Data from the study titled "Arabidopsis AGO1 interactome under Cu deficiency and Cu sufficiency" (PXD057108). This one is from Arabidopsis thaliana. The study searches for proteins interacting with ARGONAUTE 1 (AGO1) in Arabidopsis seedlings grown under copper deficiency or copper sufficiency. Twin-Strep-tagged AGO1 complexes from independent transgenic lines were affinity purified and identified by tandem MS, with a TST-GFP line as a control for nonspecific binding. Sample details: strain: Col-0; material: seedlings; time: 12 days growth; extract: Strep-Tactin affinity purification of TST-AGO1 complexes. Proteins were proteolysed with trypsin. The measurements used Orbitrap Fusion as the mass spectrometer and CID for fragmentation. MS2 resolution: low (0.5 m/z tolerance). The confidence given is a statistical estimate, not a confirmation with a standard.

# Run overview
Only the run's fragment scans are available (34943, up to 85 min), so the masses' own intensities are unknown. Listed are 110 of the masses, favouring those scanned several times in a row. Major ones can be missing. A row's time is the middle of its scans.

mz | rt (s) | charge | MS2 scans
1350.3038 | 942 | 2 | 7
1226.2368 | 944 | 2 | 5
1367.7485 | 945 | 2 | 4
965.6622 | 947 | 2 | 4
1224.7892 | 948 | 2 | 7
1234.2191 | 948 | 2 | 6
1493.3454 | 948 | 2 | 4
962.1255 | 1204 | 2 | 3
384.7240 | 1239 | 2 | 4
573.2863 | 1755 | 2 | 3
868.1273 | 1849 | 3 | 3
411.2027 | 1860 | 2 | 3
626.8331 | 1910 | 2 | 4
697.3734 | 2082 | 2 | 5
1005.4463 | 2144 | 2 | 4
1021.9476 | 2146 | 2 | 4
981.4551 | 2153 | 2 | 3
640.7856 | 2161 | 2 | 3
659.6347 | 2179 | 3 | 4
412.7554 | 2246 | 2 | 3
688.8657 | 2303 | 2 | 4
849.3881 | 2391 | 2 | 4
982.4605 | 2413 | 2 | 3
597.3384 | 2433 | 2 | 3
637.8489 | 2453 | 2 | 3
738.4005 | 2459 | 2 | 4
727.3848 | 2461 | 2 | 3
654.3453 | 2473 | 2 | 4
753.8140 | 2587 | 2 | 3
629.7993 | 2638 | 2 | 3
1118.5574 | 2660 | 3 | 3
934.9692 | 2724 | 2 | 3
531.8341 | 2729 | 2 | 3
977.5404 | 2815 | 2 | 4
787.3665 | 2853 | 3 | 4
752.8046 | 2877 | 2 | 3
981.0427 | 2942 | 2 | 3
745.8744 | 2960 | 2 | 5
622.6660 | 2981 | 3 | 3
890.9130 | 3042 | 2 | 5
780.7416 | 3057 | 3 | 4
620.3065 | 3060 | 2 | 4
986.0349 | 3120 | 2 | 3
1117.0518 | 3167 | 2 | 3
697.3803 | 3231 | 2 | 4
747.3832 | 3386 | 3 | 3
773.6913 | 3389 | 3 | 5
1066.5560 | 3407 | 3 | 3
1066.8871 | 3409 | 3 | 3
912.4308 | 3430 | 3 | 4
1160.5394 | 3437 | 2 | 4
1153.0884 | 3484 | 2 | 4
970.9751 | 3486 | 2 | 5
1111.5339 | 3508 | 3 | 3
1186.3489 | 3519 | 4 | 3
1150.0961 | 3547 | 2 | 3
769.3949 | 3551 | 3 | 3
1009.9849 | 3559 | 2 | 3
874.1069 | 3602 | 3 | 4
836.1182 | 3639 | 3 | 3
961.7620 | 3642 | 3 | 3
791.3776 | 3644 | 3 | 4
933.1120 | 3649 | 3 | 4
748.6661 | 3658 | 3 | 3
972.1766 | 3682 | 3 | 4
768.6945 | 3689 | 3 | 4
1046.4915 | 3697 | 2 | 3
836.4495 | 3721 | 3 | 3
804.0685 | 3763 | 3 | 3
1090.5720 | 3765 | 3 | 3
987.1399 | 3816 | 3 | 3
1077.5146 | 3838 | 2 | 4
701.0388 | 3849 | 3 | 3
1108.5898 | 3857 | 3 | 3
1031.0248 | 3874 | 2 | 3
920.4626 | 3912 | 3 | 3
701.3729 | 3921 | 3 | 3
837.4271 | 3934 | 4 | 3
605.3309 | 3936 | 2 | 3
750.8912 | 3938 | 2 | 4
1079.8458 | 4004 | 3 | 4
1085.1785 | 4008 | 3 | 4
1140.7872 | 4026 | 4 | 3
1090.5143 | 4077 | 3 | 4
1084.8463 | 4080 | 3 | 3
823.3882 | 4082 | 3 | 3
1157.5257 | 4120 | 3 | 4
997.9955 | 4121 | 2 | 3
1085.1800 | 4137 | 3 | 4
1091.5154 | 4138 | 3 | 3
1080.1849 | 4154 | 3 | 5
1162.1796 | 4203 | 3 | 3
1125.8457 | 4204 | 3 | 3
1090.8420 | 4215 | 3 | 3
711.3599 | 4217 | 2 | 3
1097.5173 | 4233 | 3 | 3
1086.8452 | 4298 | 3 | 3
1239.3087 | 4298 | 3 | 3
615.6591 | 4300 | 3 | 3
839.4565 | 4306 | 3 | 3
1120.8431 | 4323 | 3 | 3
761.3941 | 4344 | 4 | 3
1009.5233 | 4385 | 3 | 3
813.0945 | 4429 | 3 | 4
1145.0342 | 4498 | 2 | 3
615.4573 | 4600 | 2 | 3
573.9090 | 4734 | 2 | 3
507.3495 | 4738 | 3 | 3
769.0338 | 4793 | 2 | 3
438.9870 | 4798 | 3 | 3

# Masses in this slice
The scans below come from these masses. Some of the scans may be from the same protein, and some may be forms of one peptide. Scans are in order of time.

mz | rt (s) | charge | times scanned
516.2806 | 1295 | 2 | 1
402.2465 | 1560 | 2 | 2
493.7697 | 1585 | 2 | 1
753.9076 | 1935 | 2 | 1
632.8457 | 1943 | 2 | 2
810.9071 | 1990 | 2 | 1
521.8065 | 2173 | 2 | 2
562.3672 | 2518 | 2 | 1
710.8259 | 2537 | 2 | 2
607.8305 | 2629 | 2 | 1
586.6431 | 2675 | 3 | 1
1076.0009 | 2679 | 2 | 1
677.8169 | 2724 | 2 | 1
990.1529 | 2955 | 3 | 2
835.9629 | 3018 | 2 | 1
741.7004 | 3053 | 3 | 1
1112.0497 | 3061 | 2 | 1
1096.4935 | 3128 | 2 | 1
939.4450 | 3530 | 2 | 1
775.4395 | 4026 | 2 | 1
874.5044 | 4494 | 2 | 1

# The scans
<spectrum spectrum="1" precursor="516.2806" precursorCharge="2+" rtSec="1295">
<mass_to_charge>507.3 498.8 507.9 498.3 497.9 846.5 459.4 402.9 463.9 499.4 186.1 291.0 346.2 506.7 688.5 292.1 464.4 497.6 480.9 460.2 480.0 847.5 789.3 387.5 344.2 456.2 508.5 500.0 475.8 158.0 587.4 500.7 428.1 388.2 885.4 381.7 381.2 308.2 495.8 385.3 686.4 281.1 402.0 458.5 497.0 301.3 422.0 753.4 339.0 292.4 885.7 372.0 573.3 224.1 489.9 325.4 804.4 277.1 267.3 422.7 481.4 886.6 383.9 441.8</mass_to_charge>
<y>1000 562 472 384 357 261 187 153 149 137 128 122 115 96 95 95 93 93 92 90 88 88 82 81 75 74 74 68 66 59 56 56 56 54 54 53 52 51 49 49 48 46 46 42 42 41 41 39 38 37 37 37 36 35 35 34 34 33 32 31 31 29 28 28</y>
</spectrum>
Shortlist:
1. NAGTTQIAQK (99%)
Fragment ions:
precursor-18(2+): 507.3
y8: 846.5
y4: 459.4
b2: 186.1
y3: 346.2
y6: 688.5
y8 13C: 847.5
b4: 344.2
y5: 587.4
b5-17: 428.1
b9: 885.4
b7: 686.4
b6: 573.3

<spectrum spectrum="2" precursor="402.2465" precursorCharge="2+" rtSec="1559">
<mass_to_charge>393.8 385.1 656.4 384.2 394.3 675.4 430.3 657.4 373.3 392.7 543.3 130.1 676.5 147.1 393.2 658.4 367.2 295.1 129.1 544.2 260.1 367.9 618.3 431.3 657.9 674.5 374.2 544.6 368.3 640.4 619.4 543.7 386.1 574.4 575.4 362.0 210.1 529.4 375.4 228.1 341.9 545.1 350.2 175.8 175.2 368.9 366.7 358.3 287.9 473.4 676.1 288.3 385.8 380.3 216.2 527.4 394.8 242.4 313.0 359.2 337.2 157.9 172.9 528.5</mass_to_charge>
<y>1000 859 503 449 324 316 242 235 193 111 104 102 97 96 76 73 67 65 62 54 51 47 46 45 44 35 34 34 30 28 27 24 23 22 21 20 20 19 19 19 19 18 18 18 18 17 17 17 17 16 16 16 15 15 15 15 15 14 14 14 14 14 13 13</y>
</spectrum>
Shortlist:
1. KMLGLNK (99%)
Fragment ions:
y6: 675.4
b4: 430.3
b3: 373.3
b5: 543.3
y1-17: 130.1
y1: 147.1
y1-18: 129.1
b2: 260.1
b6-17: 640.4

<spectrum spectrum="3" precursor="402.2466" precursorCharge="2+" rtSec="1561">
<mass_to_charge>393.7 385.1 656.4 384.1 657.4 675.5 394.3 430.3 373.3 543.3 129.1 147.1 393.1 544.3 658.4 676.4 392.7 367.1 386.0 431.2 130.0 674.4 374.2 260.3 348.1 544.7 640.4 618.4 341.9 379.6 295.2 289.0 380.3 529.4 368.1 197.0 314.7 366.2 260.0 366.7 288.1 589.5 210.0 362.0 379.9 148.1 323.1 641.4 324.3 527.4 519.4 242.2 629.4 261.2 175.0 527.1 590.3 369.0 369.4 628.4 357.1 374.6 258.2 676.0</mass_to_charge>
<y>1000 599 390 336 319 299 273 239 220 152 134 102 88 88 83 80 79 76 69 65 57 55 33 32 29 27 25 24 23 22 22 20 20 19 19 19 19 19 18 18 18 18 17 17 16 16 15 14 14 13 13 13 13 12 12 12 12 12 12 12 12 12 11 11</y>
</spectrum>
Same precursor as scan 2 and at about the same time. The peaks in common include that scan's b3, b4, b5, y1 and y6.
Shortlist:
1. KMLGLNK (99%)
Fragment ions:
y6: 675.5
b4: 430.3
b3: 373.3
b5: 543.3
y1-18: 129.1
y1: 147.1
precursor-18(2+): 393.1
y5: 544.3
y3: 374.2
b6-17: 640.4
b6-17 13C: 641.4

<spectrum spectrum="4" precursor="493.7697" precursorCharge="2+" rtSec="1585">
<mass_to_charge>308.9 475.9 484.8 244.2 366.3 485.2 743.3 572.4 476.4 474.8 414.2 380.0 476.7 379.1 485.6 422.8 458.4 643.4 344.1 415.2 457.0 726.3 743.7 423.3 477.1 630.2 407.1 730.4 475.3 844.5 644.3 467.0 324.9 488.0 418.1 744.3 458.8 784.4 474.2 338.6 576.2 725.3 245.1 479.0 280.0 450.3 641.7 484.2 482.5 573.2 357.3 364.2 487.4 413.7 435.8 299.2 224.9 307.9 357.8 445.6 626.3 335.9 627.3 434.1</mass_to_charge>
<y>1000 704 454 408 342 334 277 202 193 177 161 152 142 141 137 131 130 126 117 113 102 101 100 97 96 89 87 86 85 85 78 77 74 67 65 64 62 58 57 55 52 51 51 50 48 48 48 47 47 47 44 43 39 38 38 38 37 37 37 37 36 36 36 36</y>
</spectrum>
Shortlist:
1. AANSASAGIPK (99%)
Fragment ions:
precursor-18(2+): 484.8
y2: 244.2
b9: 743.3
y6: 572.4
y4: 414.2
y9(2+): 422.8
y10(2+): 458.4
y7: 643.4
b4: 344.1
b9-17: 726.3
b8: 630.2
y8: 730.4
y9: 844.5
b9-18: 725.3
b6-18: 484.2
y3: 357.3
y7-17: 626.3

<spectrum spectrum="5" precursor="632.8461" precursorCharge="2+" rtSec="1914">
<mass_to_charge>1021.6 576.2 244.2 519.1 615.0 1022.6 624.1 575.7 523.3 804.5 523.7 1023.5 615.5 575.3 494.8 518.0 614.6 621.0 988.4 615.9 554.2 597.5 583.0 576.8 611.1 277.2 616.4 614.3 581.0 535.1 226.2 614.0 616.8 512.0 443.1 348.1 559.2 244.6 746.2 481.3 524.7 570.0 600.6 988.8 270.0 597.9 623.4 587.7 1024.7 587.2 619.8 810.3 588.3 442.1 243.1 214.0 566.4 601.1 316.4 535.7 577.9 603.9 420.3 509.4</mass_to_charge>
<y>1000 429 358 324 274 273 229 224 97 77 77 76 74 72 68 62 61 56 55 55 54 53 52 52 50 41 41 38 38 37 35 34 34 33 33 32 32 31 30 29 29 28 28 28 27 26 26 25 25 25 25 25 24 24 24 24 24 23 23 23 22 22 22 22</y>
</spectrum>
Shortlist:
1. IYAIDTKTDPK (95%)
Fragment ions:
b9: 1021.6
b5 or y10(2+): 576.2
y2: 244.2
b9 13C: 1022.6
precursor-18(2+): 624.1
y7: 804.5
b2: 277.2
y2-18: 226.2

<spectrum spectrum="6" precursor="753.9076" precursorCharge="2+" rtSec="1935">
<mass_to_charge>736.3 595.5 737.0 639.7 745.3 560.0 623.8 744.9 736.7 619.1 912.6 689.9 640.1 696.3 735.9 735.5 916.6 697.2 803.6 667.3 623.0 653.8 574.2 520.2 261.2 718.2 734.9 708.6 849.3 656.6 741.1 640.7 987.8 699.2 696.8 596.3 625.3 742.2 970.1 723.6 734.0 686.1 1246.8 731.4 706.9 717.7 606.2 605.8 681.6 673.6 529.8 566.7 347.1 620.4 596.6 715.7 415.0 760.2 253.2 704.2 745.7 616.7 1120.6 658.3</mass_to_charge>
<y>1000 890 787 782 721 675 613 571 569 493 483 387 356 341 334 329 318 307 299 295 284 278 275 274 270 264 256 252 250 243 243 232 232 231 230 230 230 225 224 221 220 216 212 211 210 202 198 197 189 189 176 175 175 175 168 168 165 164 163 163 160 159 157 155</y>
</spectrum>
Shortlist:
1. LRPLDAHLAGSDNK (99%)
Fragment ions:
b5: 595.5
precursor-18(2+): 745.3
y9: 912.6
b8: 916.6
b7: 803.6
y6-17: 574.2
y5: 520.2
y2: 261.2
b9: 987.8
b12: 1246.8
b2-17: 253.2
y7: 704.2

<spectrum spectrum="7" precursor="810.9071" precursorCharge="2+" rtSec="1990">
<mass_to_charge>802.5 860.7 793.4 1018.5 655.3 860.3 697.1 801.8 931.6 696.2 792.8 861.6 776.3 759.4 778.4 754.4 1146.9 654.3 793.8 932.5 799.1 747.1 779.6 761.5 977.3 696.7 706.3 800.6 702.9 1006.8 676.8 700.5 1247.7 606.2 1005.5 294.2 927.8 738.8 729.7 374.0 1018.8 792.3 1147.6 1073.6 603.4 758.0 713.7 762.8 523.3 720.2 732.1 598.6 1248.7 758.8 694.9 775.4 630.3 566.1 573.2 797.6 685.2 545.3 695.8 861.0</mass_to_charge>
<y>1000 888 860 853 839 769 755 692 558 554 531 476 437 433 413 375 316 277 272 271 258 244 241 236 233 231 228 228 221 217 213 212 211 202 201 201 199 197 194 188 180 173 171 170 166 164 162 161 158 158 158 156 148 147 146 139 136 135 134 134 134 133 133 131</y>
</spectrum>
Shortlist:
1. YPLTQSAPSTQNSAR (90%)
Fragment ions:
y8: 860.7
y10: 1018.5
precursor-18(2+): 801.8
y9: 931.6
y11: 1146.9
y9 13C: 932.5
b7: 761.5
y12: 1247.7
y14(2+): 729.7
b5: 603.4
y12 13C: 1248.7

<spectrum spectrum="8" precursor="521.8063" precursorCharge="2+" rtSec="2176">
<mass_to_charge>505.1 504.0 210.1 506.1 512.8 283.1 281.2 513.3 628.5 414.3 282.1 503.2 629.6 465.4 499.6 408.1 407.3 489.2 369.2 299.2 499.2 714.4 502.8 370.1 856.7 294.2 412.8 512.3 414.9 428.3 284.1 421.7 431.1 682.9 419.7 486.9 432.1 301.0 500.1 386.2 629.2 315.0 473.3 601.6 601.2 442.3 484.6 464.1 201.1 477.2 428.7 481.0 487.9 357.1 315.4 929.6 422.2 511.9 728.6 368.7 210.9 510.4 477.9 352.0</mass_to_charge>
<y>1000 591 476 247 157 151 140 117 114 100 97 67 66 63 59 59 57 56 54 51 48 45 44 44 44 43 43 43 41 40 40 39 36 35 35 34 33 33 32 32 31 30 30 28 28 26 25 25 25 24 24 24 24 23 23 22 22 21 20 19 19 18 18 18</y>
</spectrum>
Shortlist: unknown

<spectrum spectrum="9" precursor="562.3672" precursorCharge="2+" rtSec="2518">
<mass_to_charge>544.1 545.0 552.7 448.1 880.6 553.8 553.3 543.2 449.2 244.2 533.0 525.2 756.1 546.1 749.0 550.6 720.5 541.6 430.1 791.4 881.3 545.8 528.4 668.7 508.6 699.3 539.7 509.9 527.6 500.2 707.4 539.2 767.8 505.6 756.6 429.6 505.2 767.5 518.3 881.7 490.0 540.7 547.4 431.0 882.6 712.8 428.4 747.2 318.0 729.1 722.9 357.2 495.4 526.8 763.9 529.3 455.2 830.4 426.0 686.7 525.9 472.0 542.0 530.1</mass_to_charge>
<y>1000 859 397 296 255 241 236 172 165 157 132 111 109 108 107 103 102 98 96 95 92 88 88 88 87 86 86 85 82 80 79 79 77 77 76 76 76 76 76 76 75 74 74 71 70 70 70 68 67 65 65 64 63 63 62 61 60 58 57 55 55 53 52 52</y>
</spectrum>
Shortlist:
1. SLRPTLVLPK (90%)
Fragment ions:
b8: 880.6
precursor-18(2+): 553.3
y2: 244.2

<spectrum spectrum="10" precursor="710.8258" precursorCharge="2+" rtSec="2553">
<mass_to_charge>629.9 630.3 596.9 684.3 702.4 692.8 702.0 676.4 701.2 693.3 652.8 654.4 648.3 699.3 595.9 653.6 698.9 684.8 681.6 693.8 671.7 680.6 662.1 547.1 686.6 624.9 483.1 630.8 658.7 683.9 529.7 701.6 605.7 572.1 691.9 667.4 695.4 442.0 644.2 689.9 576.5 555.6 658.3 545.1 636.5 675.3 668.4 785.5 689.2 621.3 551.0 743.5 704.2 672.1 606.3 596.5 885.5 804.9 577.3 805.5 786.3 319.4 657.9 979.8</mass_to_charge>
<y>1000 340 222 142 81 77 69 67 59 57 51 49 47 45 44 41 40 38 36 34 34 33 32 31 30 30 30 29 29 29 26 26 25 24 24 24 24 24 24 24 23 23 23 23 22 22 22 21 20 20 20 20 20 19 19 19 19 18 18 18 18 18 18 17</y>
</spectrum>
Shortlist: no reliable match

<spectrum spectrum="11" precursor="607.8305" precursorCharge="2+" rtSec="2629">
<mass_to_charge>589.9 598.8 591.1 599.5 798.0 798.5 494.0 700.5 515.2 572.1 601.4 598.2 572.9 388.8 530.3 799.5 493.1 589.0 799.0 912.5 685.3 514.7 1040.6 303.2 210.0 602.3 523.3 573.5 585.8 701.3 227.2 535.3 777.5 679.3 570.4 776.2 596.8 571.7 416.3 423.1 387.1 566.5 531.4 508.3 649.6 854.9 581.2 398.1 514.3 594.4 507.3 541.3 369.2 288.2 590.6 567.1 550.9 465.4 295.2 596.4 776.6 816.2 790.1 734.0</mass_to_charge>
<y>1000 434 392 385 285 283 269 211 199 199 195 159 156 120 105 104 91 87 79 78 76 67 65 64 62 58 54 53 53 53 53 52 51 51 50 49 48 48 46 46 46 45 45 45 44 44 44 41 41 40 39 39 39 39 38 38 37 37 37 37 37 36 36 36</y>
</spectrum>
Shortlist:
1. DATQVVANLQR (98%)
Fragment ions:
precursor-18(2+): 598.8
y6: 700.5
b5: 515.2
y5: 601.4
y4: 530.3
b9: 912.5
b7: 685.3
b10: 1040.6
y2: 303.2
y5 13C: 602.3
y6 13C: 701.3
y4 13C: 531.4
b4-18: 398.1
b3: 288.2
b6-18: 596.4

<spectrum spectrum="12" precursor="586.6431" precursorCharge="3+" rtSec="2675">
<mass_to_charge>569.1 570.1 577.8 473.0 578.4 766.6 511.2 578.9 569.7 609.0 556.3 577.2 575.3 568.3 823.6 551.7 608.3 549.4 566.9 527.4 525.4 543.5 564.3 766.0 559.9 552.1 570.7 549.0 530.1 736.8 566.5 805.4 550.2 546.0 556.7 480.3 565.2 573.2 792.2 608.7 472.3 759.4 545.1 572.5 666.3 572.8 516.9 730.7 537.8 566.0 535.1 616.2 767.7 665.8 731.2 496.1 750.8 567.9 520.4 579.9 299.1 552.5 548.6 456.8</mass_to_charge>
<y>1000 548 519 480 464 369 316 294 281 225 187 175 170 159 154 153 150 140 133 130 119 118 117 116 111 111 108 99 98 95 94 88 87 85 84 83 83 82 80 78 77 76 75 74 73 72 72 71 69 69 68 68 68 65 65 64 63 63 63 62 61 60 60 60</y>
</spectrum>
Shortlist: none found

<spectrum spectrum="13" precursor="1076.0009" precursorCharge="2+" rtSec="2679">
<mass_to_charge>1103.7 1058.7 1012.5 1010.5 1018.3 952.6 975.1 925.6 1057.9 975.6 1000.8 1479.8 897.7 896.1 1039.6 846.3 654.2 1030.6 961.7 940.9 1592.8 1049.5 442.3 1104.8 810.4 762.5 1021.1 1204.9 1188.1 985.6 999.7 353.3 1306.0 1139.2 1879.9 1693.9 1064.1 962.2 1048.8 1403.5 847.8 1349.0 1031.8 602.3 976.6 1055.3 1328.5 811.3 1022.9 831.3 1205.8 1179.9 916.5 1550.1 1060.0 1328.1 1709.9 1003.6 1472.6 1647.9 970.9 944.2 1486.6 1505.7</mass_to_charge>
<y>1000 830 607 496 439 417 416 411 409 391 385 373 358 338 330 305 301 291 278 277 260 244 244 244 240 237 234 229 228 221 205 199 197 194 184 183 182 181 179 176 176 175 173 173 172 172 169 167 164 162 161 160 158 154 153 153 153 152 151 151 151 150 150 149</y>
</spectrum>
Shortlist:
1. SDPSATLSSTTPC(pam)SDSTPLGR (35%)
2. other (65%)
Fragment ions:
y10: 1103.7
y19(2+): 975.1
y14: 1479.8
b9: 846.3
b7-18: 654.2
b11-18: 1030.6
y15: 1592.8
y4: 442.3
y10 13C: 1104.8
y16: 1693.9
y16(2+): 847.8
b17: 1709.9

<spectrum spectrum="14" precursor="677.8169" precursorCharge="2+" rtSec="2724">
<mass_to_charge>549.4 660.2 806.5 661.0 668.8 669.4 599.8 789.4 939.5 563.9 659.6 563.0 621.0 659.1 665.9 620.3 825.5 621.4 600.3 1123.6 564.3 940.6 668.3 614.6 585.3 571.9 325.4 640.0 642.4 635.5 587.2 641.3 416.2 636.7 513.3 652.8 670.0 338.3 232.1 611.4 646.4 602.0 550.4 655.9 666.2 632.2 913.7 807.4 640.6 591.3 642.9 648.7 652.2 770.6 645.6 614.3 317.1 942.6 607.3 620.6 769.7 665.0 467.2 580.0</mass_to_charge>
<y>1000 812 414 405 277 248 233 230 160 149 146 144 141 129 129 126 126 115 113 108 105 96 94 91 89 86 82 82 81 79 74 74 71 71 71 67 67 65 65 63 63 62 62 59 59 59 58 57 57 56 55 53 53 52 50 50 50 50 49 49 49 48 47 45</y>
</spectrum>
Shortlist:
1. GVC(cam)VNFEPGYGR (99%)
Fragment ions:
y5: 549.4
b7: 806.5
precursor-18(2+): 668.8
y10(2+): 599.8
b7-17: 789.4
y8: 939.5
y7: 825.5
b10: 1123.6
y8 13C: 940.6
b4: 416.2
b5-17: 513.3
y2: 232.1
y5 13C: 550.4
b3: 317.1
b9-18: 942.6

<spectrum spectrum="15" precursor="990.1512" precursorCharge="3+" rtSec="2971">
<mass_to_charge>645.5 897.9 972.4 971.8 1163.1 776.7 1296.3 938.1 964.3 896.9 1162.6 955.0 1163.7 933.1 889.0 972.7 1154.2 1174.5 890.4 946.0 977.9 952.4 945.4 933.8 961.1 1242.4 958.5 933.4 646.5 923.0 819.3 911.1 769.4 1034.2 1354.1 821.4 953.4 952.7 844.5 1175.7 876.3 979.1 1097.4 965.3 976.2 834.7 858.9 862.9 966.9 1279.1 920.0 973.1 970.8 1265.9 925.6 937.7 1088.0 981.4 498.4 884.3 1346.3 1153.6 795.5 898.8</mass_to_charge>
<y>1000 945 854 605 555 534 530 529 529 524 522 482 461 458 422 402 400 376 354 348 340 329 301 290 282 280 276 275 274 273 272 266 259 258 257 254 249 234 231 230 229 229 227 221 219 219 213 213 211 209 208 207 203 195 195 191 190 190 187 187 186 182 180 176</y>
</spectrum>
Shortlist:
1. SRGNPQPVNAAGVESGSDAPTSLMPGLC(cam)AK (60%)
2. other (40%)
Fragment ions:
y6: 645.5
b19(2+): 897.9
y7: 776.7
b27(2+): 1296.3
b24(2+): 1162.6
y11: 1174.5
y9-18: 958.5
b9-17: 933.4
y6 13C: 646.5
y11 13C: 1175.7
b23(2+): 1097.4
b23-18(2+): 1088.0
b24-18(2+): 1153.6

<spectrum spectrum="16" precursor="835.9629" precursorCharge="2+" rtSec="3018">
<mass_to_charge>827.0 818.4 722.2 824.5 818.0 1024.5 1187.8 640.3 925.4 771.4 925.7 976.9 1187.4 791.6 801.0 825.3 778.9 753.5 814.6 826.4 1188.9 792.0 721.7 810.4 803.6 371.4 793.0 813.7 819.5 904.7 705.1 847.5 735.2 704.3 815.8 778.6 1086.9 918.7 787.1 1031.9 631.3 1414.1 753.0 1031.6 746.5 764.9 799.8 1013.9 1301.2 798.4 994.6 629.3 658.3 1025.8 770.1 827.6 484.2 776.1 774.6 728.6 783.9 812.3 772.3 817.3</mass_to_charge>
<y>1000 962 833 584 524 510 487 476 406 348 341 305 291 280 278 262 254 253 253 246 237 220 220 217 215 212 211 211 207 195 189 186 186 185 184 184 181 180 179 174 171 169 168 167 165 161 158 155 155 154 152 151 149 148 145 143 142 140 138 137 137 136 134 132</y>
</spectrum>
Shortlist:
1. EKLIYVTALYSGTGR (99%)
Fragment ions:
precursor-18(2+): 827.0
y8: 824.5
y10: 1024.5
y11: 1187.8
y6: 640.3
y9: 925.4
y14(2+): 771.4
y8 13C: 825.3
y7: 753.5
y11 13C: 1188.9
b3: 371.4
b7: 847.5
b8: 918.7
b9: 1031.6
b6: 746.5
b5-18: 629.3
b4: 484.2
b6-18: 728.6

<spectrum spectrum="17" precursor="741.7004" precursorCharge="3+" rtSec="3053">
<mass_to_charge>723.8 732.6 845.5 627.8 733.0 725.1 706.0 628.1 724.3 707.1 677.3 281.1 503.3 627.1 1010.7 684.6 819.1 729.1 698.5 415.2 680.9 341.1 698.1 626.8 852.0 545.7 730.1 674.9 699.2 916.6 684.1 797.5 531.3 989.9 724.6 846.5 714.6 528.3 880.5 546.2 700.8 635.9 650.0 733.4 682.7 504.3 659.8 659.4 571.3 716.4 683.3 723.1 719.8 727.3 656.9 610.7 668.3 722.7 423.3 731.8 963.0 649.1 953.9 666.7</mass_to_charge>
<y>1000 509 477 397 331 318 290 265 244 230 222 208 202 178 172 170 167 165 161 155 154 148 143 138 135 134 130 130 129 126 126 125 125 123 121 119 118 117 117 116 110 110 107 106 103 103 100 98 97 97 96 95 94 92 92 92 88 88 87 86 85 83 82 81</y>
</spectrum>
Shortlist:
1. AQVAAFSGQSSQSEPNLGFAAR (90%)
Fragment ions:
b8: 732.6
y8: 845.5
y5-18: 503.3
b17(2+): 852.0
y8 13C: 846.5
b18(2+): 880.5
b6-17: 571.3
b5-18 or y8(2+): 423.3
y19(2+): 963.0

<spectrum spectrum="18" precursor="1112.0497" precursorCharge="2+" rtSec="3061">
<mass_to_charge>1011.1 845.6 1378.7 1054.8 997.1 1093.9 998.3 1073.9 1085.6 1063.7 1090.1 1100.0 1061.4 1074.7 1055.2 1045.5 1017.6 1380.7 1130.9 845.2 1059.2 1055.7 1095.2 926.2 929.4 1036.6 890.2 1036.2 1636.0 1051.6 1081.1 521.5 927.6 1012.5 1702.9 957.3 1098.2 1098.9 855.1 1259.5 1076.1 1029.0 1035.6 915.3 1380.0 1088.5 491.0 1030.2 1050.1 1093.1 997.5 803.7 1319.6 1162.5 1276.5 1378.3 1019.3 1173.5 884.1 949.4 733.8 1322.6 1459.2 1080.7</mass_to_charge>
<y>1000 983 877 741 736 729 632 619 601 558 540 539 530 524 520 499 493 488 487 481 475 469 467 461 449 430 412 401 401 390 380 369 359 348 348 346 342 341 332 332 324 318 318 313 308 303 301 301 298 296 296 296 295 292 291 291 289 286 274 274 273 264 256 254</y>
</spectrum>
Shortlist:
1. AQVAAFSGQSSQSEPNLGFAAR (90%)
Fragment ions:
y8: 845.6
b14: 1378.7
y10: 1061.4
b10-18: 929.4
y16: 1636.0
y5: 521.5
y18(2+): 927.6
y20(2+): 1012.5
b17: 1702.9
b12: 1162.5
y12: 1276.5

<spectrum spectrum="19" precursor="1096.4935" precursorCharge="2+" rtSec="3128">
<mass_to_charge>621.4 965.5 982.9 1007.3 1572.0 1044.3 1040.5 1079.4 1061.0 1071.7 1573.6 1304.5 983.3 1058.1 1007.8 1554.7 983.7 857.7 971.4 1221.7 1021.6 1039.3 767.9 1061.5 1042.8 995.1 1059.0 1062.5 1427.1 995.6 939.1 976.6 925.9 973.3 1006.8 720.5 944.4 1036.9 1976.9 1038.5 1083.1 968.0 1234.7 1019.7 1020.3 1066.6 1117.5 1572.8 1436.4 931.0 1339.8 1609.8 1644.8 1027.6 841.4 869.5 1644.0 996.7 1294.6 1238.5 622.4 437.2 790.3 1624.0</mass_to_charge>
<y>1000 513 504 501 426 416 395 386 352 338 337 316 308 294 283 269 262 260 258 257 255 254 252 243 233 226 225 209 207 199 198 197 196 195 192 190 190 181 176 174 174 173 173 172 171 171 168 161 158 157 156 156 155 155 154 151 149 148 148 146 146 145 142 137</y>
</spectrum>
Shortlist:
1. TGVYQYGAMDSNGQVPSFDR (90%)
Fragment ions:
y5: 621.4
b15: 1572.0
b15-17: 1554.7
b9: 971.4
y11: 1221.7
y6: 720.5
y17(2+): 968.0
y9: 1019.7
y15 13C: 1644.8
y15: 1644.0
y5 13C: 622.4
y3: 437.2

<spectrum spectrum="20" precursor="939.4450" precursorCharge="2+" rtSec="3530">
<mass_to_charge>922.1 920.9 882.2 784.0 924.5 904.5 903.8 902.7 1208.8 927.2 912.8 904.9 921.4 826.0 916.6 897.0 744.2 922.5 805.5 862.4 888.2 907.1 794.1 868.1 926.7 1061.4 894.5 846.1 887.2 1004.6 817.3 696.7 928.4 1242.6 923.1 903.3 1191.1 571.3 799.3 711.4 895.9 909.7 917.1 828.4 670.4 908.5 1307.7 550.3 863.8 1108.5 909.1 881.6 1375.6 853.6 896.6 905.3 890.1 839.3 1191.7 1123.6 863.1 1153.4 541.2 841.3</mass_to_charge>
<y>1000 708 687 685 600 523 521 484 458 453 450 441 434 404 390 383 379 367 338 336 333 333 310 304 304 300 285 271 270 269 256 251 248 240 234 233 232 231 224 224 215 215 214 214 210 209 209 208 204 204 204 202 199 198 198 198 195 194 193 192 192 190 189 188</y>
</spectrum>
Shortlist:
1. SPISADVFGSAC(cam)YTFQK (90%)
Fragment ions:
y10: 1208.8
y9: 1061.4
y6: 846.1
y8: 1004.6
b8: 817.3
b6: 571.3
b8-18: 799.3
y16(2+): 895.9
y6-18: 828.4
b7: 670.4
y11: 1307.7

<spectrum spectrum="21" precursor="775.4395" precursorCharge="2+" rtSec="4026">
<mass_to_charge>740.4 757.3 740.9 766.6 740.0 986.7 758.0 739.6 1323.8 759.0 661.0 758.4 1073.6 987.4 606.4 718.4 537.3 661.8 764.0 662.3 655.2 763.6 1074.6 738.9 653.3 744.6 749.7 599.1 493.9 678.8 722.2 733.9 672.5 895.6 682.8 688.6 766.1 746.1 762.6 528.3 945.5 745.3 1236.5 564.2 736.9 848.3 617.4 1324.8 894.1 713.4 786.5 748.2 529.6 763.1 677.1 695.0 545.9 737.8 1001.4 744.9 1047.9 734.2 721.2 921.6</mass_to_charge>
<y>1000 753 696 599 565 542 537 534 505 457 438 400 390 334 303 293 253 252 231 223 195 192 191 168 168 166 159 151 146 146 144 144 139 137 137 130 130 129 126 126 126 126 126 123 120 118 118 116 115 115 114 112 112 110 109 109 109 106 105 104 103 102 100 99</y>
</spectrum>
Shortlist:
1. LISYSPLGLGMLTGK (99%)
Fragment ions:
precursor-18(2+): 766.6
y10: 986.7
y13: 1323.8
y11: 1073.6
y6: 606.4
y11(2+): 537.3
y11 13C: 1074.6
y10(2+): 493.9
y12: 1236.5
b5: 564.2
y13 13C: 1324.8

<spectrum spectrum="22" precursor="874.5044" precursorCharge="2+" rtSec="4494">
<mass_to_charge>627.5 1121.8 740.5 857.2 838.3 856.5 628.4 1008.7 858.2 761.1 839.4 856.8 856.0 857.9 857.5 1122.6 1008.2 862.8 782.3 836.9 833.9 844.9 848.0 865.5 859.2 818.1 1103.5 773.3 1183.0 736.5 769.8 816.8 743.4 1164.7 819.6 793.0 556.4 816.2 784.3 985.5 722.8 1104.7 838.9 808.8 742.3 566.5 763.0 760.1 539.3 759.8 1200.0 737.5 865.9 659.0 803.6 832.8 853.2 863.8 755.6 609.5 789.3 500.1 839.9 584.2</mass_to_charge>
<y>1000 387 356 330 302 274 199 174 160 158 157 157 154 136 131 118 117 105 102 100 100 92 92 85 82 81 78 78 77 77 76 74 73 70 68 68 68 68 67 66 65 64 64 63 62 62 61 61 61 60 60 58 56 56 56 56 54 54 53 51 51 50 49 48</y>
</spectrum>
Shortlist:
1. (pyro)-QIIDLGNTGLLPLEIR (90%)
Fragment ions:
y5: 627.5
b11: 1121.8
y6: 740.5
b8: 838.3
y5 13C: 628.4
b10: 1008.7
b11 13C: 1122.6
precursor-18(2+): 865.5
y11-18: 1164.7
b5: 566.5
y5-18: 609.5

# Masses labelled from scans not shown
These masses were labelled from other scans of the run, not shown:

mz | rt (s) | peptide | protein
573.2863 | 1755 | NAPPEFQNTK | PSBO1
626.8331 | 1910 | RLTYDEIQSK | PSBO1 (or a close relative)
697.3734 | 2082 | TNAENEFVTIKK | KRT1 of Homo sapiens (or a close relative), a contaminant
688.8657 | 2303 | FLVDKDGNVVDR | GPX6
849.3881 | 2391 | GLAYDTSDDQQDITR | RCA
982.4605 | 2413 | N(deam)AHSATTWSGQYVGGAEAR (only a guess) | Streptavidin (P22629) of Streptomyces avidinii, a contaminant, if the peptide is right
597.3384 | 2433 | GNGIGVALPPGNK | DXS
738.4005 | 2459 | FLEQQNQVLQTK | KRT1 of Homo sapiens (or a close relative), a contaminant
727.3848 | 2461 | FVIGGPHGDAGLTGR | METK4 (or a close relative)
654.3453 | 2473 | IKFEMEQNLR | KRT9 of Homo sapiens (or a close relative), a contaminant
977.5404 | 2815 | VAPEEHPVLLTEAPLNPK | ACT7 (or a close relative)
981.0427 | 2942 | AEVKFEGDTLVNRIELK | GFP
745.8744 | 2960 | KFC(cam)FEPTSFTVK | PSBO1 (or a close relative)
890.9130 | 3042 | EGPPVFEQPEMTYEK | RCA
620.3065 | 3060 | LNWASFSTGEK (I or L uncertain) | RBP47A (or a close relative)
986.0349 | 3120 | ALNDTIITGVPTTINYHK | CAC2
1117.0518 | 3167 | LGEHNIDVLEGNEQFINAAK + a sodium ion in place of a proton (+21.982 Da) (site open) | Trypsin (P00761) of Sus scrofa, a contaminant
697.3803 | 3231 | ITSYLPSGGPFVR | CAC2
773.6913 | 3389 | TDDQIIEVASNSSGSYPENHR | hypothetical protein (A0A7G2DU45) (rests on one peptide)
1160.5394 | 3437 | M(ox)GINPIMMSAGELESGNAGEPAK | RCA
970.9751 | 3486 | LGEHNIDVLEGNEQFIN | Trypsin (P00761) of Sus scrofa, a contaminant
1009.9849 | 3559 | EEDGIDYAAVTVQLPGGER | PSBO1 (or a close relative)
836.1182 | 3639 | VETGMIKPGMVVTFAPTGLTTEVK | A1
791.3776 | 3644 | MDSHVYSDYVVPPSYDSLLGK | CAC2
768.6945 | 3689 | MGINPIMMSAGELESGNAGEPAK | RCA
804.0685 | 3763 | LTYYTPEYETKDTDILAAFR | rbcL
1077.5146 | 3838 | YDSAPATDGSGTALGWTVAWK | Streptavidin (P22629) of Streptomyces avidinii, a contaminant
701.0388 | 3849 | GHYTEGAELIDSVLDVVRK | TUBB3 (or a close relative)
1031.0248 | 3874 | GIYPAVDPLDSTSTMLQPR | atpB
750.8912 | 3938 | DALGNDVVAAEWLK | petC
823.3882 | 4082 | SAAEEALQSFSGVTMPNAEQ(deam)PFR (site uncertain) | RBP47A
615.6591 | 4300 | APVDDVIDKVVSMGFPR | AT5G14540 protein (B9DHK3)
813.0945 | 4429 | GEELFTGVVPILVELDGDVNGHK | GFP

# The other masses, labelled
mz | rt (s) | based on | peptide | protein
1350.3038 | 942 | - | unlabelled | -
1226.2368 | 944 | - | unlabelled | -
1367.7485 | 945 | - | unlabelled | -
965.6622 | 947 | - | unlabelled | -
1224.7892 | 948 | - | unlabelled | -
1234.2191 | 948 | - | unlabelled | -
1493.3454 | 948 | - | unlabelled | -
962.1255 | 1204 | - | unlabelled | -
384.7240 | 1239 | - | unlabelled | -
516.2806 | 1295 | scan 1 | NAGTTQIAQK | HVA22I
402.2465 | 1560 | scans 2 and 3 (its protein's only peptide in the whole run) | KMLGLNK | Uncharacterized protein (Q9FMQ6) (rests on one peptide)
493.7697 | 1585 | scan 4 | AANSASAGIPK | ECT4
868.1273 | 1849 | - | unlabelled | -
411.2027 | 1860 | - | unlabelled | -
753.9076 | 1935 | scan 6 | LRPLDAHLAGSDNK | Dem-like protein (Q9SZB7)
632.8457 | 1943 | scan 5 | IYAIDTKTDPK | SBP2
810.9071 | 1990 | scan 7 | YPLTQSAPSTQNSAR | Dem-like protein (Q9SZB7)
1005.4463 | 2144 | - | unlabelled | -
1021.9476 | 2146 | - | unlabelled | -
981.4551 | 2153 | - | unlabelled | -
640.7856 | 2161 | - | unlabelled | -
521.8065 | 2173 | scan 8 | unlabelled | -
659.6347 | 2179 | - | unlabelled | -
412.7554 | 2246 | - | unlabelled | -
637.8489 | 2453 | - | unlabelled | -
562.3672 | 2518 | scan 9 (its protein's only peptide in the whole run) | SLRPTLVLPK | 4CLL7 (rests on one peptide)
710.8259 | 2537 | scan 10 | unlabelled | -
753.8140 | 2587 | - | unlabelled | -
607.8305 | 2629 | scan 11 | DATQVVANLQR | At4g17270 (or a close relative)
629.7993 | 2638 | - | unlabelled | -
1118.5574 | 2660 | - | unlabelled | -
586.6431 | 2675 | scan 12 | unlabelled | -
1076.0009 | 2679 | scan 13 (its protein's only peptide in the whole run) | SDPSATLSSTTPC(pam)SDSTPLGR (only a guess) | CYP28, if the peptide is right (rests on one peptide)
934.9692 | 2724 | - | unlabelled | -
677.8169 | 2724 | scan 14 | GVC(cam)VNFEPGYGR | Dem-like protein (Q9SZB7)
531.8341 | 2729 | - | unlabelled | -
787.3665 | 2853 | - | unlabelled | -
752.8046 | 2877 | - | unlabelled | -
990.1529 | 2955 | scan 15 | SRGNPQPVNAAGVESGSDAPTSLMPGLC(cam)AK (uncertain) | Expressed protein (O80503), if the peptide is right
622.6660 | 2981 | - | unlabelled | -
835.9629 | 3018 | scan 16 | EKLIYVTALYSGTGR | SBP2
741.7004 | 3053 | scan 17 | AQVAAFSGQSSQSEPNLGFAAR | NERD
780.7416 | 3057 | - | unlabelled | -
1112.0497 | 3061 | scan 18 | AQVAAFSGQSSQSEPNLGFAAR | NERD
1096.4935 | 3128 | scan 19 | TGVYQYGAMDSNGQVPSFDR | ECT4
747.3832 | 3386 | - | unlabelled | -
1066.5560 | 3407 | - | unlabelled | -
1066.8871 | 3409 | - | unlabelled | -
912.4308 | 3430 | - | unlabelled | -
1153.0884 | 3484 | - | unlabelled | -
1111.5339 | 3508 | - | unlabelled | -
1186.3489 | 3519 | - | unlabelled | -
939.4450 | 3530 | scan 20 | SPISADVFGSAC(cam)YTFQK | Expressed protein (O80503)
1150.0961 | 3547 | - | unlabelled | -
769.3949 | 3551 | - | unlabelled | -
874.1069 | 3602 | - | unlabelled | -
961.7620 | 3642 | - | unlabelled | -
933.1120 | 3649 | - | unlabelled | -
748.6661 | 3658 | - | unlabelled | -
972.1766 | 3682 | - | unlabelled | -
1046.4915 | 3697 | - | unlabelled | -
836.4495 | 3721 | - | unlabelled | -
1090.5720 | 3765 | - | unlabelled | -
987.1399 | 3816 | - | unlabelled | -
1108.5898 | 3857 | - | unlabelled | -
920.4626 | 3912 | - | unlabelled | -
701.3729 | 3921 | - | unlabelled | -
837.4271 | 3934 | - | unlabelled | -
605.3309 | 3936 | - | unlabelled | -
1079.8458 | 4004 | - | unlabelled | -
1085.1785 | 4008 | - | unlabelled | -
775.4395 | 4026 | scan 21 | LISYSPLGLGMLTGK | PLR1
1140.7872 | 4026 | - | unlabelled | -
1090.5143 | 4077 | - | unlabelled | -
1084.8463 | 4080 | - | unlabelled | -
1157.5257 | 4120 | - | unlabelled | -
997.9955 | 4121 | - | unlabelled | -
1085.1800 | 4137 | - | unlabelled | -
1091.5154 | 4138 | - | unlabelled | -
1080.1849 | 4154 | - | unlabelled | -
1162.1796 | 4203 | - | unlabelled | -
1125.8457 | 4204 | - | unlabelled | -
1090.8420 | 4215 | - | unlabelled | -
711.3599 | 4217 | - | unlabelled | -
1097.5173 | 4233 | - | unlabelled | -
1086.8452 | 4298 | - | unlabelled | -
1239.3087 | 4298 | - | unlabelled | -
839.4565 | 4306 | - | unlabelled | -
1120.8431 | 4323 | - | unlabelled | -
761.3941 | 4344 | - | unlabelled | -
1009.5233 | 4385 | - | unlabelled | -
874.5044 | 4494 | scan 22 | (pyro)-QIIDLGNTGLLPLEIR | SBP2
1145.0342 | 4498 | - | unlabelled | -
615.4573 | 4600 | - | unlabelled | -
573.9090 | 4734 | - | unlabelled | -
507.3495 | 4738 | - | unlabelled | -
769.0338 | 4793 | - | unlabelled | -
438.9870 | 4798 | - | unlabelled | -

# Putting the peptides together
- Scans 4 and 19: 2 peptides of YTH domain-containing protein ECT4 (ECT4, A0A1P8AS03). These scans cover residues 36-55 and 176-186 of its 605 residues.
- Scans 5, 16 and 22: 3 peptides of Selenium-binding protein 2 (SBP2, Q93WN0). These scans cover residues 38-52, 118-128 and 254-269 of its 487 residues.
- Scans 6, 7 and 14: 3 peptides of Dem-like protein (At4g33400, Q9SZB7). These scans cover residues 77-91, 302-313 and 531-544 of its 645 residues.